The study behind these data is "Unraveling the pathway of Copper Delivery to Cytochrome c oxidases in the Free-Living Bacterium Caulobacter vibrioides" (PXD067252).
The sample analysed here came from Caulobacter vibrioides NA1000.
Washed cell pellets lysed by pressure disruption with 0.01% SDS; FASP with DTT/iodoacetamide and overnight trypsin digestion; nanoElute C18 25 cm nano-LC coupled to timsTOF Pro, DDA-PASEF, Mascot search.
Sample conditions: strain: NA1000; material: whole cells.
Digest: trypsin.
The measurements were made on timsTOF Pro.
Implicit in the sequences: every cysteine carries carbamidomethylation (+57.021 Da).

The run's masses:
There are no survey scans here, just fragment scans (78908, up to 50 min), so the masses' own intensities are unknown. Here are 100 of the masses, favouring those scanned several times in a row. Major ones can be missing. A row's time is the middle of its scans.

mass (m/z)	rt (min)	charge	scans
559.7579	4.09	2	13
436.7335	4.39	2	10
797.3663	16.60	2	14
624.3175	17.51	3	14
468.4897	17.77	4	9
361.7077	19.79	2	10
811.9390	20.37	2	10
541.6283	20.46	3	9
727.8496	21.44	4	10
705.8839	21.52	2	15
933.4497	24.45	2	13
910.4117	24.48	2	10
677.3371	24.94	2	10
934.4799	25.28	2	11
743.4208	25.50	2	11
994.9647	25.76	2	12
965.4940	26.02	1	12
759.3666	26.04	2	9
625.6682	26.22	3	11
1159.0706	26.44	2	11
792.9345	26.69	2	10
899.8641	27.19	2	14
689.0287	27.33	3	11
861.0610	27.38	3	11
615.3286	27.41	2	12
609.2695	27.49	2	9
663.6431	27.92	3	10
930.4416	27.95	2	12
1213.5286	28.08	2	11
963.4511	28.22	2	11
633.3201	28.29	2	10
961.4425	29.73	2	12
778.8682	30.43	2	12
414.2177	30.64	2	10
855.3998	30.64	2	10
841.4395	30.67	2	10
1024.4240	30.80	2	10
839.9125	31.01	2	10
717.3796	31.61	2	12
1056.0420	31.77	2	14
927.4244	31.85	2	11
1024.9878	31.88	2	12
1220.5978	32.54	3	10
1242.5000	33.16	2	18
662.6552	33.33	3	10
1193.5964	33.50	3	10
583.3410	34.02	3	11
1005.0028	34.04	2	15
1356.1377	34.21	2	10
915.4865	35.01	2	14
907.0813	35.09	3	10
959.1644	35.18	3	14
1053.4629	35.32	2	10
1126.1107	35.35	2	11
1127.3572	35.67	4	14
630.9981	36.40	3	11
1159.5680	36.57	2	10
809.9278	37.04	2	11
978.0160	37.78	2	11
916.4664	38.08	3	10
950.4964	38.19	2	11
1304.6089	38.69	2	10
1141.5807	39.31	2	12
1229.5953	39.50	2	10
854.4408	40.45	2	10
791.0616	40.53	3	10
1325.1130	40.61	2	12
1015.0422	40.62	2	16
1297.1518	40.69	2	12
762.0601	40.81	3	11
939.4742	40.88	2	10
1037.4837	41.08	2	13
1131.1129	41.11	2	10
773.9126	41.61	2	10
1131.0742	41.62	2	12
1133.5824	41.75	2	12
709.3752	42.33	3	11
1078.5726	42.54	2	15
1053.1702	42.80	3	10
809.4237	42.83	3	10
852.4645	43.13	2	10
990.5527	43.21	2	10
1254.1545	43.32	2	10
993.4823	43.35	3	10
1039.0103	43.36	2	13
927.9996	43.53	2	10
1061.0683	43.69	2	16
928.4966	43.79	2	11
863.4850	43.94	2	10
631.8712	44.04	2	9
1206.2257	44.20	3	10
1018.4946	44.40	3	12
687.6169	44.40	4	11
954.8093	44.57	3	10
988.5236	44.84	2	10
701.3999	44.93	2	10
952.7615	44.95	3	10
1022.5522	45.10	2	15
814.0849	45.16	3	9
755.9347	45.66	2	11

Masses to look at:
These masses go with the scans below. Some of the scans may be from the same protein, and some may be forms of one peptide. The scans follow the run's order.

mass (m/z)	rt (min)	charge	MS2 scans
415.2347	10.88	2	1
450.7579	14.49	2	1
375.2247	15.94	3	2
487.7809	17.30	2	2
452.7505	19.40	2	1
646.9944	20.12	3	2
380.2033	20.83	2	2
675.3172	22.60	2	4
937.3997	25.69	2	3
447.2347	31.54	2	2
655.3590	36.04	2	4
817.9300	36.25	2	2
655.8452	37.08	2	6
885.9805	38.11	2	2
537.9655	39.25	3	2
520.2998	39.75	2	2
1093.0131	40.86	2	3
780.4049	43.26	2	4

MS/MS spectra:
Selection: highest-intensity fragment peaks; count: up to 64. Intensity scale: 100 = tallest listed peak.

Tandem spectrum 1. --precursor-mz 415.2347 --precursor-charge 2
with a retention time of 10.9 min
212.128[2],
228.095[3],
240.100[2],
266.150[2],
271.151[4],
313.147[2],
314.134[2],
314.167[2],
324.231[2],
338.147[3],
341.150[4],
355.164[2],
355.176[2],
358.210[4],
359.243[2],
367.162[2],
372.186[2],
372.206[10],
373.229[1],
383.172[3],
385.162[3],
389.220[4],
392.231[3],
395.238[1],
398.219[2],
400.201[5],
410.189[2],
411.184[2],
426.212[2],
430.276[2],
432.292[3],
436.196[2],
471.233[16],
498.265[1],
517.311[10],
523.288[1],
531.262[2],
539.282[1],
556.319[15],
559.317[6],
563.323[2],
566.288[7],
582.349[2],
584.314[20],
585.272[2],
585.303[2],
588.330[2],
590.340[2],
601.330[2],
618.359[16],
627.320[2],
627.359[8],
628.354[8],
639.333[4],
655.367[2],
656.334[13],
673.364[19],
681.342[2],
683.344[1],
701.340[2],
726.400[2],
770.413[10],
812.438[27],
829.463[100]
Assignments: 359.243 [y3] | 430.276 [y4] | 559.317 [y5] | 673.364 [y6] | 271.151 [b2] | 400.201 [b3] | 471.233 [b4] | 584.314 [b5] | 656.334 [y6-NH3] | 383.172 [b3-NH3] | 372.206 [a3] | 556.319 [a5] | 829.463 [precursor]
Peptide call: RNEALAR - very high, 98%

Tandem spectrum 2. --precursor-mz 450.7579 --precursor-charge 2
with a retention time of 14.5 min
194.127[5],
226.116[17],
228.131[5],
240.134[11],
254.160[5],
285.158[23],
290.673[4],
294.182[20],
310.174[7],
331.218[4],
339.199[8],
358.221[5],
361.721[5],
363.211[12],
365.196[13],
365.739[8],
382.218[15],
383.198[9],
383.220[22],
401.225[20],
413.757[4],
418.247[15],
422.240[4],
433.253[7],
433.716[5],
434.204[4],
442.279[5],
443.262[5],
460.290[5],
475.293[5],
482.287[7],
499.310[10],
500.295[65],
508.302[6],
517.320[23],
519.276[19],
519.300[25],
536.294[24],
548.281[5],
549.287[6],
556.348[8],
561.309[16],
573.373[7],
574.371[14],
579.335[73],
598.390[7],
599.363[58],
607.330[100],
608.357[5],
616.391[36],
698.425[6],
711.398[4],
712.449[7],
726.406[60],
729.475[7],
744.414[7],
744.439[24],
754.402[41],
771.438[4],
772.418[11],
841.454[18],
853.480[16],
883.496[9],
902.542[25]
Assignments: 294.182 [y2] | 422.240 [y4] | 519.300 [y5] | 744.414 [y7] | 254.160 [b2] | 382.218 [b3] | 536.294 [b5] | 607.330 [b6] | 754.402 [b7] | 365.196 [b3-NH3] | 519.276 [b5-NH3] | 508.302 [a5] | 579.335 [a6] | 726.406 [a7]
Peptide call: RPQPGAFK - very high, 99%

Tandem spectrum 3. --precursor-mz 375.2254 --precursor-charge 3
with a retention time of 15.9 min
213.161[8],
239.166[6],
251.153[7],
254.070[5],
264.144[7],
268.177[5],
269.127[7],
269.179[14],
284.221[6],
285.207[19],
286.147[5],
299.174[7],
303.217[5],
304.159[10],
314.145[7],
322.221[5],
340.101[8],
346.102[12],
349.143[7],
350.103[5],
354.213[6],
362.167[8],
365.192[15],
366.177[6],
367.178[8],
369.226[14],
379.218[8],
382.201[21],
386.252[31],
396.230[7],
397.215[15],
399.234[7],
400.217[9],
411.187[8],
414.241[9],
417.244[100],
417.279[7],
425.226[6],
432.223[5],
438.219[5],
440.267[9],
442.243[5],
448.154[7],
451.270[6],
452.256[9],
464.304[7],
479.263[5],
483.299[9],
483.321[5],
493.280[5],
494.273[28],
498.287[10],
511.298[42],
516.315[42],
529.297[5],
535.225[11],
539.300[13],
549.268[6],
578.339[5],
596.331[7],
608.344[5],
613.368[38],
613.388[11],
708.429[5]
Assignments: 304.159 [y2] | 417.244 [y3] | 516.315 [y4] | 613.368 [y5] | 498.287 [y8^2+] | 285.207 [b2] | 414.241 [b3] | 511.298 [b4] | 608.344 [b5] | 354.213 [b6^2+] | 286.147 [y2-H2O] | 399.234 [y3-H2O] | 400.217 [y3-NH3] | 596.331 [y5-NH3] | 268.177 [b2-NH3] | 396.230 [b3-H2O] | 397.215 [b3-NH3] | 493.280 [b4-H2O] | 494.273 [b4-NH3] | 386.252 [a3] | 369.226 [precursor-H2O^3+] | 213.161 [int. VL]
Peptide call: KREPPVLER - very high, 99%

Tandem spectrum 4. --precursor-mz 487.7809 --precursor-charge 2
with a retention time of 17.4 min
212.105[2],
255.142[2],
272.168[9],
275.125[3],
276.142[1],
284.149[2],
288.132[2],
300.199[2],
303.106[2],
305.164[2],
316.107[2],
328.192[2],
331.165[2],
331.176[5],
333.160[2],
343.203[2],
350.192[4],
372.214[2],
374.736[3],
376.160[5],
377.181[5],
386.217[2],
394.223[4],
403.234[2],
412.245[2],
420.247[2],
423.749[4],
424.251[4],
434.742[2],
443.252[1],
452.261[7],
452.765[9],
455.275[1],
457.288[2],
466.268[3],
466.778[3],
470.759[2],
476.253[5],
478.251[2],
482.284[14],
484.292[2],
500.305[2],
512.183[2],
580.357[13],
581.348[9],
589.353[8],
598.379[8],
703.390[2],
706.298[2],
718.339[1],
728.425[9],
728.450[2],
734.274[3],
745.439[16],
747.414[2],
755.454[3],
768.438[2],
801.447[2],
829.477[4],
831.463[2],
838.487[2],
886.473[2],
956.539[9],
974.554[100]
Assignments: 272.168 [y2] | 598.379 [y5] | 745.439 [y6] | 423.749 [y7^2+] | 452.261 [y8^2+] | 377.181 [b4] | 476.253 [b5] | 703.390 [b7] | 255.142 [y2-NH3] | 482.284 [y4-NH3] | 581.348 [y5-NH3] | 728.425 [y6-NH3] | 829.477 [y7-NH3] | 886.473 [y8-NH3] | 443.252 [y8-H2O^2+] | 212.105 [b3-H2O] | 974.554 [precursor]
Peptide call: AGTFVARPR - very high, 99%

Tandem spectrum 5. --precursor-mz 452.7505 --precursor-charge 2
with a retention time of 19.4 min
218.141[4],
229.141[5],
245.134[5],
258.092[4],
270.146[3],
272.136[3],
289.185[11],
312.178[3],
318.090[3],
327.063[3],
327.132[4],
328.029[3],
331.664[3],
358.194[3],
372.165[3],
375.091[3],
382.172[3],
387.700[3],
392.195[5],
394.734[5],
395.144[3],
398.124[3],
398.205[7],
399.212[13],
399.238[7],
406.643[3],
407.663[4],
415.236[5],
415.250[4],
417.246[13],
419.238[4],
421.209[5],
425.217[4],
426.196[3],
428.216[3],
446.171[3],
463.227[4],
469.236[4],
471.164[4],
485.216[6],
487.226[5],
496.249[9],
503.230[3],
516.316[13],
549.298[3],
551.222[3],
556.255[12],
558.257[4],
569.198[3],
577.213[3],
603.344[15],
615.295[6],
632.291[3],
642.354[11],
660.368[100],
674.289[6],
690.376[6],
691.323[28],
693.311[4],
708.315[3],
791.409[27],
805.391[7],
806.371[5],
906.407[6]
Assignments: 289.185 [y3] | 417.246 [y4] | 516.316 [y5] | 603.344 [y6] | 660.368 [y7] | 791.409 [y8] | 245.134 [b2] | 399.238 [y4-H2O] | 642.354 [y7-H2O] | 387.700 [y8-NH3^2+]
Peptide call: LMGSVQAAK - very high, 99%

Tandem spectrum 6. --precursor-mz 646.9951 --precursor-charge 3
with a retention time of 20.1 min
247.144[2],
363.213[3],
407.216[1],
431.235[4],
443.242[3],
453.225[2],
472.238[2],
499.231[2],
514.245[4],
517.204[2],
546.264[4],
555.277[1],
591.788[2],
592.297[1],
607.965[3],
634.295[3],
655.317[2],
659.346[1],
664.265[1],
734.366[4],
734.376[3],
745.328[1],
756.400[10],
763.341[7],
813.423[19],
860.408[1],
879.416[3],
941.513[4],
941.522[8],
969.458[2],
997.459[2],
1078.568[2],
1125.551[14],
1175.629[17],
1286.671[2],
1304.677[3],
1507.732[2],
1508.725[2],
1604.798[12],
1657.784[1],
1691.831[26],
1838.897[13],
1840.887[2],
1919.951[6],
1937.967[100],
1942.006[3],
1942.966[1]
Assignments: -
Peptide call: no confident match
Several fragments fit a peptide of similar m/z: VFSHYEPHKGPIDQQR, 3+, precursor 646.66. Ions: 247.144 [b2] | 431.235 [y3] | 546.264 [y4] | 634.295 [b5] | 659.346 [y5] | 756.400 [y6] | 763.341 [b6] | 813.423 [y7] | 941.513 [y8] | 997.459 [b8] | 1125.551 [b9] | 1175.629 [y10] | 1304.677 [y11] | 1507.732 [b13] | 1604.798 [y13] | 1691.831 [y14] | 1838.897 [y15]

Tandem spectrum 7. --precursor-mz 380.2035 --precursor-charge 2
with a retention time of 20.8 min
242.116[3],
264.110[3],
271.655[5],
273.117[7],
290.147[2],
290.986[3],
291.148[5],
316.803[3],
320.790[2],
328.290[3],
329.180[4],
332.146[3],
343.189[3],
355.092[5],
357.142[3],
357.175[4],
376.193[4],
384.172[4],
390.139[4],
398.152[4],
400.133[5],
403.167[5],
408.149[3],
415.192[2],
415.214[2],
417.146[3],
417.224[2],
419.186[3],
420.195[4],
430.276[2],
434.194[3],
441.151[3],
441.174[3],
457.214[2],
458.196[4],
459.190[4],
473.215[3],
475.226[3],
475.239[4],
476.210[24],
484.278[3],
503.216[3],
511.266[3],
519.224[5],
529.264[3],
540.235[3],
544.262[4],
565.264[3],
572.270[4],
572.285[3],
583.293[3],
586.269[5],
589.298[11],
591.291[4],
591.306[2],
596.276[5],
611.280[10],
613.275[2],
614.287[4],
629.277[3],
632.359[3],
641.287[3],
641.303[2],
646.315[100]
Assignments: 290.147 [y2] | 419.186 [y3] | 476.210 [y4] | 589.298 [y5] | 646.315 [y6] | 273.117 [y2-NH3] | 458.196 [y4-H2O] | 459.190 [y4-NH3] | 572.270 [y5-NH3] | 357.175 [int. GLGE]
Peptide call: LGLGEDR - very high, 99%

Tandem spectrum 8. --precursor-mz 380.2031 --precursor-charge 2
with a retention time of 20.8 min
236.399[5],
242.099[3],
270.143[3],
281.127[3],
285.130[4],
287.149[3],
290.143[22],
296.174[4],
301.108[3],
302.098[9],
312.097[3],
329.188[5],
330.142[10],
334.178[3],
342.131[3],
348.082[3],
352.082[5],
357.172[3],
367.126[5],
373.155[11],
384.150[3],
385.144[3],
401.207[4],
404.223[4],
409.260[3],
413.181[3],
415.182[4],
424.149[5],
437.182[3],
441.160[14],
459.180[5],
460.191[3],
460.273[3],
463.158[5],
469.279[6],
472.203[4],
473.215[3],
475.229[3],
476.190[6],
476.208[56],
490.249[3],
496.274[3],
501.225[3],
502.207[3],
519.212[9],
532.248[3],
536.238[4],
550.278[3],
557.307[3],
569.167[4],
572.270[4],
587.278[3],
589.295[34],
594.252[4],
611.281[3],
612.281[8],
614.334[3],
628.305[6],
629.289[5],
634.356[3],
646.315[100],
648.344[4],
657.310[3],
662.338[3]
Same precursor as scan 7 and at about the same time. Recurring here: that scan's y2, y4, y5 and y6.
Assignments: 290.143 [y2] | 476.208 [y4] | 589.295 [y5] | 646.315 [y6] | 459.180 [y4-NH3] | 572.270 [y5-NH3] | 628.305 [y6-H2O] | 629.289 [y6-NH3] | 302.098 [int. GED] | 415.182 [int. LGED]
Peptide call: LGLGEDR - high, 95%

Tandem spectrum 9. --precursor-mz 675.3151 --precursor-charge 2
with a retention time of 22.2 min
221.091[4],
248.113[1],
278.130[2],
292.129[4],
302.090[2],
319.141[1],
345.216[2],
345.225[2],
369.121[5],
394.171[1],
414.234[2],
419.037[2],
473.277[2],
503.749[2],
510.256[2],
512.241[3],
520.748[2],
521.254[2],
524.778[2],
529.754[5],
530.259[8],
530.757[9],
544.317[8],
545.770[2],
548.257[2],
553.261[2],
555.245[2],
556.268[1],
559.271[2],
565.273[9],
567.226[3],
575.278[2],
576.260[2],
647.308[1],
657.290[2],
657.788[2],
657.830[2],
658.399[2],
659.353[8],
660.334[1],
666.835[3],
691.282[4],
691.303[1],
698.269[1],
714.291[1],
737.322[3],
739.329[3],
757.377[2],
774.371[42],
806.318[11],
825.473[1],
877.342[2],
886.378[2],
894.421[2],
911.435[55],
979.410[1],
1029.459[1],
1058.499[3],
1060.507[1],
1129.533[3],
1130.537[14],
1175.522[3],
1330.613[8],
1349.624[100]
Assignments: 345.225 [y3] | 473.277 [y4] | 544.317 [y5] | 659.353 [y6] | 774.371 [y7] | 911.435 [y8] | 1058.499 [y9] | 529.754 [y9^2+] | 1129.533 [y10] | 565.273 [y10^2+] | 221.091 [b2] | 292.129 [b3] | 576.260 [b5] | 691.282 [b6] | 806.318 [b7] | 877.342 [b8] | 1175.522 [b11] | 894.421 [y8-NH3] | 520.748 [y9-H2O^2+] | 556.268 [y10-H2O^2+] | 548.257 [a5] | 1349.624 [precursor]
Peptide call: GYAFHDDAQVAR - very high, 99%

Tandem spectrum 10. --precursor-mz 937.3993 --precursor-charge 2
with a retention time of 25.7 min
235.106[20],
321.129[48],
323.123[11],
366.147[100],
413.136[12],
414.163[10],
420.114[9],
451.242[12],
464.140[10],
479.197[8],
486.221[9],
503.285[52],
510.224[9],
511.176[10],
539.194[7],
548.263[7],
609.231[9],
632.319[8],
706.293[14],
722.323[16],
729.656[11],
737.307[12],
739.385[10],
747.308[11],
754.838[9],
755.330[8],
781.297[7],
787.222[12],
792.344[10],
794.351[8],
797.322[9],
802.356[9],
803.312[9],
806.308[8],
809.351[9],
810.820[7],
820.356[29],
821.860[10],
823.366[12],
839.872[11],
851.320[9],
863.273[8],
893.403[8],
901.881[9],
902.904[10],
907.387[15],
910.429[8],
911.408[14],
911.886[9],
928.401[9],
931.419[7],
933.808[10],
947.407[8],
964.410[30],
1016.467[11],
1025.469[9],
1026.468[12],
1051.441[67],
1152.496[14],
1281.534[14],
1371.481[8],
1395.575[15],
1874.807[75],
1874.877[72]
Assignments: 503.285 [y5] | 632.319 [y6] | 792.344 [y7] | 907.387 [y8] | 964.410 [y9] | 1051.441 [y10] | 1152.496 [y11] | 1281.534 [y12] | 1395.575 [y13] | 754.838 [y14^2+] | 820.356 [y15^2+] | 901.881 [y16^2+] | 235.106 [b2] | 366.147 [b3] | 722.323 [b6] | 823.366 [b7] | 928.401 [precursor-H2O^2+]
Peptide call: AYMINETSGDCEPTSAK - very high, 99%

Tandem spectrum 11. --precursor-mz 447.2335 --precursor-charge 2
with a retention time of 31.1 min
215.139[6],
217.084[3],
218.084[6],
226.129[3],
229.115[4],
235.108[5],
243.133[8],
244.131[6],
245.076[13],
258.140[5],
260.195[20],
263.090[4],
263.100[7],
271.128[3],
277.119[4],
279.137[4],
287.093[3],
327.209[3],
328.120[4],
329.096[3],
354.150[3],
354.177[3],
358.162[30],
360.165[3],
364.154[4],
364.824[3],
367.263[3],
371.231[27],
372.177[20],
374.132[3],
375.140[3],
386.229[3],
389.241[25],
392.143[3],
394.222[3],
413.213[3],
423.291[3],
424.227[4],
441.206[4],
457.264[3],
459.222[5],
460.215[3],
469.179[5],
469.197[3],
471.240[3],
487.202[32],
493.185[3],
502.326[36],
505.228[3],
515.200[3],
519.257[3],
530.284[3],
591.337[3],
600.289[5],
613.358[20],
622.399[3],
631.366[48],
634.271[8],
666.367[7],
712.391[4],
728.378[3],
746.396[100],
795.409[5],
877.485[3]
Assignments: 260.195 [y2] | 389.241 [y3] | 502.326 [y4] | 631.366 [y5] | 746.396 [y6] | 263.100 [b2] | 392.143 [b3] | 505.228 [b4] | 634.271 [b5] | 371.231 [y3-H2O] | 613.358 [y5-H2O] | 728.378 [y6-H2O] | 374.132 [b3-H2O] | 235.108 [a2] | 364.154 [a3] | 215.139 [int. EL-CO] | 217.084 [int. DE-CO] | 243.133 [int. EL] | 245.076 [int. DE] | 358.162 [int. DEL] | 372.177 [int. ELE] | 487.202 [int. DELE]
Peptide call: FDELEIK - very high, 99%

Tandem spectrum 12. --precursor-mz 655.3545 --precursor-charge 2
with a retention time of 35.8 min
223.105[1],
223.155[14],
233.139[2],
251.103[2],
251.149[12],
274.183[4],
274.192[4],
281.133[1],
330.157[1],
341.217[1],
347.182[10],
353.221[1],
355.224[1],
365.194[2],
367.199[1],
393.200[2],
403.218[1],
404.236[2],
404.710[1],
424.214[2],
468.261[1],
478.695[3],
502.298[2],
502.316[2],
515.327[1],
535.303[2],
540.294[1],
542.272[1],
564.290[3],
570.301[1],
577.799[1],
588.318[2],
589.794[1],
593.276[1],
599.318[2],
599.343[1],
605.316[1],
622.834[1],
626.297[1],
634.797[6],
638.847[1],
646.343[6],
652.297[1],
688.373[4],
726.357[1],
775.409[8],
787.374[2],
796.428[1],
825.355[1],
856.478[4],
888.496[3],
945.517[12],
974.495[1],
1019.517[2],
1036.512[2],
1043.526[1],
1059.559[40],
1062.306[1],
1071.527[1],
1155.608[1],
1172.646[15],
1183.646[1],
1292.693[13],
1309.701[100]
Assignments: 274.183 [y2] | 502.298 [y4] | 688.373 [y5] | 775.409 [y6] | 888.496 [y7] | 945.517 [y8] | 1059.559 [y9] | 1172.646 [y10] | 251.149 [b2] | 365.194 [b3] | 535.303 [b5] | 404.710 [b7^2+] | 1036.512 [b9] | 1155.608 [y10-NH3] | 233.139 [b2-H2O] | 347.182 [b3-H2O] | 223.155 [a2] | 646.343 [precursor-H2O^2+] | 1309.701 [precursor]
Peptide call: HLNGLSWVEVR - very high, 99%

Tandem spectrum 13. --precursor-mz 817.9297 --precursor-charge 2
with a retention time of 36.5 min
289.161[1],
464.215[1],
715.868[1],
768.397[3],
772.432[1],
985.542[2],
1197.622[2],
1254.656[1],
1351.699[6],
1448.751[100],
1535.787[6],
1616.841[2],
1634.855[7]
Assignments: 289.161 [y3] | 772.432 [y8] | 985.542 [y11] | 1197.622 [y13] | 1254.656 [y14] | 1351.699 [y15] | 1448.751 [y16] | 1535.787 [y17] | 768.397 [y17^2+] | 715.868 [y16-H2O^2+] | 1634.855 [precursor] | 464.215 [int. PPGPD]
Peptide call: VSPPGPDGGVDILAAGGR - high, 90%

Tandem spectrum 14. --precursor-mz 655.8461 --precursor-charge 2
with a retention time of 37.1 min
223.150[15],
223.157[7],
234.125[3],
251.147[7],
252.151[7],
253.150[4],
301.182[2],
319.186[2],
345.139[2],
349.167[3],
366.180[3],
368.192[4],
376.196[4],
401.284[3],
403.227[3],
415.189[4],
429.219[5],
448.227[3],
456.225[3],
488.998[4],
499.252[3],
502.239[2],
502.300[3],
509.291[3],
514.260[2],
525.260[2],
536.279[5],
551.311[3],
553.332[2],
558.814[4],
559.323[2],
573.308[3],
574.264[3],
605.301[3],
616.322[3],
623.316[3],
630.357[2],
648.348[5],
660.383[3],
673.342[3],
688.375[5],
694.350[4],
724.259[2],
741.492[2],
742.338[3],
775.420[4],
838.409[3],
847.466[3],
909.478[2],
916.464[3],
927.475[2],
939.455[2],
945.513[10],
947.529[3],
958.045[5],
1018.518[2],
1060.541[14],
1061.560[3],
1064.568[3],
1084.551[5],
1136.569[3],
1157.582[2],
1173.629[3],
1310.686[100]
Relative to scan 12, the neutral mass is about 0.98 Da heavier. Recurring here: scan 12's b2, y4, y5, y6 and y8. Shifted by that mass: scan 12's b3 to 366.180, b5 to 536.279, y9 to 1060.541, y10 to 1173.629.
Assignments: 403.227 [y3] | 502.300 [y4] | 688.375 [y5] | 775.420 [y6] | 945.513 [y8] | 1060.541 [y9] | 1173.629 [y10] | 251.147 [b2] | 366.180 [b3] | 536.279 [b5] | 623.316 [b6] | 1136.569 [b10] | 605.301 [b6-H2O] | 223.157 [a2] | 1310.686 [precursor]
Peptide call: HLN[Deamidated]GLSWVEVR - very high, 99%

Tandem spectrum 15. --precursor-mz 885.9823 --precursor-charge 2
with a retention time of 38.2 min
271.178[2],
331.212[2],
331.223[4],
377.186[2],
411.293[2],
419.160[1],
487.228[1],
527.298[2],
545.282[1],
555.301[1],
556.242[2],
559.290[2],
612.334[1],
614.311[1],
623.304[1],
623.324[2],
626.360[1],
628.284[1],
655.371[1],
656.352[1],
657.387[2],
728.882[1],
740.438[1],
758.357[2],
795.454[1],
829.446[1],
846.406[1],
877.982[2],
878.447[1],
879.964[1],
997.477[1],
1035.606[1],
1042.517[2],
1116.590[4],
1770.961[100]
Assignments: 331.223 [y2] | 1116.590 [y10] | 623.324 [y11^2+] | 829.446 [y15^2+] | 411.293 [b4] | 655.371 [b6] | 527.298 [y4-H2O] | 740.438 [y6-NH3] | 614.311 [y11-H2O^2+] | 728.882 [y13-NH3^2+] | 1770.961 [precursor]
Peptide call: LLALDEGAACLVVDRR - high, 90%

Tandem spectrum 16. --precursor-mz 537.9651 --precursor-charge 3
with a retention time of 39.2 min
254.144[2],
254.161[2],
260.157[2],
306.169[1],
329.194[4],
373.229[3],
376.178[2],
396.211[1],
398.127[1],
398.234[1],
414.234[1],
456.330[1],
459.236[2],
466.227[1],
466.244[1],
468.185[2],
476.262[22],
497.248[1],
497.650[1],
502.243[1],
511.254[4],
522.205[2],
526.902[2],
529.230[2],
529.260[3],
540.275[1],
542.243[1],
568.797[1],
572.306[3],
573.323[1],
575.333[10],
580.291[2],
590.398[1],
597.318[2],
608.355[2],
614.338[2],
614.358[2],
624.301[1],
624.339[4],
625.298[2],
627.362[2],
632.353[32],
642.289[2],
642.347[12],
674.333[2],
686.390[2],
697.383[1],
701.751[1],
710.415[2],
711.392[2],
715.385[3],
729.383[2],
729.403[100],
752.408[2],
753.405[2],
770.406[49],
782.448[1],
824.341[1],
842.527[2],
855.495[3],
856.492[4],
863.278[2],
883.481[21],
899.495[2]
Assignments: 329.194 [y3] | 476.262 [y4] | 575.333 [y5] | 632.353 [y6] | 729.403 [y7] | 414.234 [b4] | 529.260 [b5] | 642.347 [b6] | 770.406 [b8] | 883.481 [b9] | 254.161 [y2-H2O] | 459.236 [y4-NH3] | 511.254 [b5-H2O] | 624.339 [b6-H2O] | 855.495 [a9]
Peptide call: KLDGDIAGLPGVFGPR - very high, 99%

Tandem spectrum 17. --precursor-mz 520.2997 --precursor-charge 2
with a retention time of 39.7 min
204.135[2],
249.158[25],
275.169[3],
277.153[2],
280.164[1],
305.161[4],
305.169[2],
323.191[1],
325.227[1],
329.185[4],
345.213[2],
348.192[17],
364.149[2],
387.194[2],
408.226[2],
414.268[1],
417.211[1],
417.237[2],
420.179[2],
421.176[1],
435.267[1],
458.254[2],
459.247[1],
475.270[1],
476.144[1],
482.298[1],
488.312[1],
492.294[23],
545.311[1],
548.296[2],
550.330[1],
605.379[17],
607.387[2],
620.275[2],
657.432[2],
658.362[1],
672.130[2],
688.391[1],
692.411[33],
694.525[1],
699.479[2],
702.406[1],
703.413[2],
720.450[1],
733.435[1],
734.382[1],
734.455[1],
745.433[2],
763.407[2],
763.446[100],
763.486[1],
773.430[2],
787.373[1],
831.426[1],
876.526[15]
Assignments: 435.267 [y3] | 492.294 [y4] | 605.379 [y5] | 692.411 [y6] | 763.446 [y7] | 876.526 [y8] | 277.153 [b2] | 348.192 [b3] | 305.161 [y2-NH3] | 475.270 [y4-NH3] | 745.433 [y7-H2O] | 417.211 [b4-H2O] | 249.158 [a2]
Peptide call: YIASIGLFR - very high, 99%

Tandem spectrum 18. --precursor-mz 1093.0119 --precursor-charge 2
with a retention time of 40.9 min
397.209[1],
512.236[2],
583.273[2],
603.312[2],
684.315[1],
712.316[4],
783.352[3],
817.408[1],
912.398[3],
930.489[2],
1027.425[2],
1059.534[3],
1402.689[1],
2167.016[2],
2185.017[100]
Assignments: 603.312 [y5] | 817.408 [y7] | 930.489 [y8] | 1059.534 [y9] | 397.209 [b4] | 512.236 [b5] | 583.273 [b6] | 712.316 [b7] | 783.352 [b8] | 912.398 [b9] | 1027.425 [b10] | 2185.017 [precursor]
Peptide call: APVEDAEAEDVELDVEDIAR - very high, 99%

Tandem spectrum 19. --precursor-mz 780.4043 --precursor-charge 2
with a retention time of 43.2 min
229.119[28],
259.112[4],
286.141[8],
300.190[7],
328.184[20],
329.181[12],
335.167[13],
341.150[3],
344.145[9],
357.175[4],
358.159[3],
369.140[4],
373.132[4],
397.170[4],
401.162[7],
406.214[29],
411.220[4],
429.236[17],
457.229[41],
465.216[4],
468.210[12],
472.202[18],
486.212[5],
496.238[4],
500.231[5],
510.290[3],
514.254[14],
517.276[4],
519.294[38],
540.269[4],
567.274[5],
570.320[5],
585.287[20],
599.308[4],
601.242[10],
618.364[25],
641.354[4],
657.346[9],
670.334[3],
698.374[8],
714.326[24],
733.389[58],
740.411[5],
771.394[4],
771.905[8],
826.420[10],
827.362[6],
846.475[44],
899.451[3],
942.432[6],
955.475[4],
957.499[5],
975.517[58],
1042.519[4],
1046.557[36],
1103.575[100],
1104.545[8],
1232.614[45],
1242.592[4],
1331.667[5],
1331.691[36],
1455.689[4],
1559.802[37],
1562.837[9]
Assignments: 406.214 [y4] | 519.294 [y5] | 618.364 [y6] | 733.389 [y7] | 846.475 [y8] | 975.517 [y9] | 1046.557 [y10] | 1103.575 [y11] | 1232.614 [y12] | 1331.691 [y13] | 229.119 [b2] | 328.184 [b3] | 457.229 [b4] | 514.254 [b5] | 585.287 [b6] | 714.326 [b7] | 942.432 [b9] | 957.499 [y9-H2O] | 657.346 [y13-H2O^2+] | 496.238 [b5-H2O] | 567.274 [b6-H2O] | 300.190 [a3] | 429.236 [a4] | 771.394 [precursor-H2O^2+] | 1559.802 [precursor] | 286.141 [int. VEG] | 344.145 [int. DVE] | 357.175 [int. VEGA] | 358.159 [int. ELD]
Peptide call: IDVEGAELDVLAGMK - very high, 99%

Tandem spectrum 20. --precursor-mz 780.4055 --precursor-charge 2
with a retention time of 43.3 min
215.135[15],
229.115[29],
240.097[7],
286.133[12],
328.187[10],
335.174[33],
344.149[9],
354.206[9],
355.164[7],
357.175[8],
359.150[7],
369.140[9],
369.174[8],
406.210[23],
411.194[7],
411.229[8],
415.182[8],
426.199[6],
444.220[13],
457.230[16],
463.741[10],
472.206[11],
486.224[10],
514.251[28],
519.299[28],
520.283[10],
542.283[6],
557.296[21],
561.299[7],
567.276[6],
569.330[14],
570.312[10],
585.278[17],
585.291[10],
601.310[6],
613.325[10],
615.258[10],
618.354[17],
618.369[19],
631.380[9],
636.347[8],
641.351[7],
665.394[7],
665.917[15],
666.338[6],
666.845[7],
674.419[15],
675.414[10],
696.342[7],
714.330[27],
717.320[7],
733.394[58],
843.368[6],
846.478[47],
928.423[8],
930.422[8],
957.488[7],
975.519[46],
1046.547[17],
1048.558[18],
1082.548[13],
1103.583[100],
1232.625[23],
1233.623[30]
Same precursor as scan 19 and at about the same time. Shared peaks include scan 19's y5, y6, y7, y8, y9, y10, y11 and y12.
Assignments: 335.174 [y3] | 406.210 [y4] | 519.299 [y5] | 618.369 [y6] | 733.394 [y7] | 846.478 [y8] | 975.519 [y9] | 1046.547 [y10] | 1103.583 [y11] | 1232.625 [y12] | 666.338 [y13^2+] | 229.115 [b2] | 328.187 [b3] | 457.230 [b4] | 514.251 [b5] | 585.291 [b6] | 714.330 [b7] | 567.276 [b6-H2O] | 557.296 [a6] | 357.175 [int. VEGA] | 666.845 [y13^2+ isotope] | 1233.623 [y12 isotope]
Peptide call: IDVEGAELDVLAGMK - very high, 99%

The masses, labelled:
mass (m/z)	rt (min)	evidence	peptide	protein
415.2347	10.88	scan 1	RNEALAR	5-methylcytosine-specific restriction enzyme MRR (A0A0H3C4A5)
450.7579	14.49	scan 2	RPQPGAFK	Uncharacterized protein (A0A0H3C5W4)
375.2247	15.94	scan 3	KREPPVLER	Phosphatidylglycerophosphate synthase (A0A0H3C8X4)
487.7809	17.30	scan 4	AGTFVARPR	Histidine utilization repressor (A0A0H3C748)
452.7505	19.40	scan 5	LMGSVQAAK	5-methylcytosine-specific restriction enzyme MRR (A0A0H3C4A5)
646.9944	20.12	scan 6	unknown	-
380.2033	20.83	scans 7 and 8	LGLGEDR	5-methylcytosine-specific restriction enzyme MRR (A0A0H3C4A5)
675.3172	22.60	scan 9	GYAFHDDAQVAR	rusA
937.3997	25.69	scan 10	AYMINETSGDCEPTSAK	Methyltransferase (A0A0H3C6D5)
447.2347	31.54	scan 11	FDELEIK	Methyltransferase (A0A0H3C6D5)
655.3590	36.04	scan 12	HLNGLSWVEVR	Methyltransferase (A0A0H3C6D5)
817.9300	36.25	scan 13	VSPPGPDGGVDILAAGGR	5-methylcytosine-specific restriction enzyme MRR (A0A0H3C4A5)
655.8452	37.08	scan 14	HLN[Deamidated]GLSWVEVR	Methyltransferase (A0A0H3C6D5)
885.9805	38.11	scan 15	LLALDEGAACLVVDRR	Histidine utilization repressor (A0A0H3C748)
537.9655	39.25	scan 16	KLDGDIAGLPGVFGPR	Methyltransferase (A0A0H3C6D5)
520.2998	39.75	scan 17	YIASIGLFR	nth
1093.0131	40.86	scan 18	APVEDAEAEDVELDVEDIAR	5-methylcytosine-specific restriction enzyme MRR (A0A0H3C4A5)
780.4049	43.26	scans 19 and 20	IDVEGAELDVLAGMK	Methyltransferase (A0A0H3C6D5)

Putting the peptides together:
- Scans 1, 5, 7, 8, 13 and 18: 5 peptides of 5-methylcytosine-specific restriction enzyme MRR (CCNA_00658, A0A0H3C4A5). These scans cover residues 144-150, 175-194, 227-251 and 271-279 of its 347 residues.
- Scans 4 and 15: 2 peptides of Histidine utilization repressor (CCNA_01013, A0A0H3C748). These scans cover residues 64-72 and 190-205 of its 235 residues.
- Scans 10, 11, 12, 14, 16, 19 and 20: 5 peptides of Methyltransferase (CCNA_01056, A0A0H3C6D5). These scans cover residues 147-169, 271-281, 338-352 and 393-409 of its 435 residues.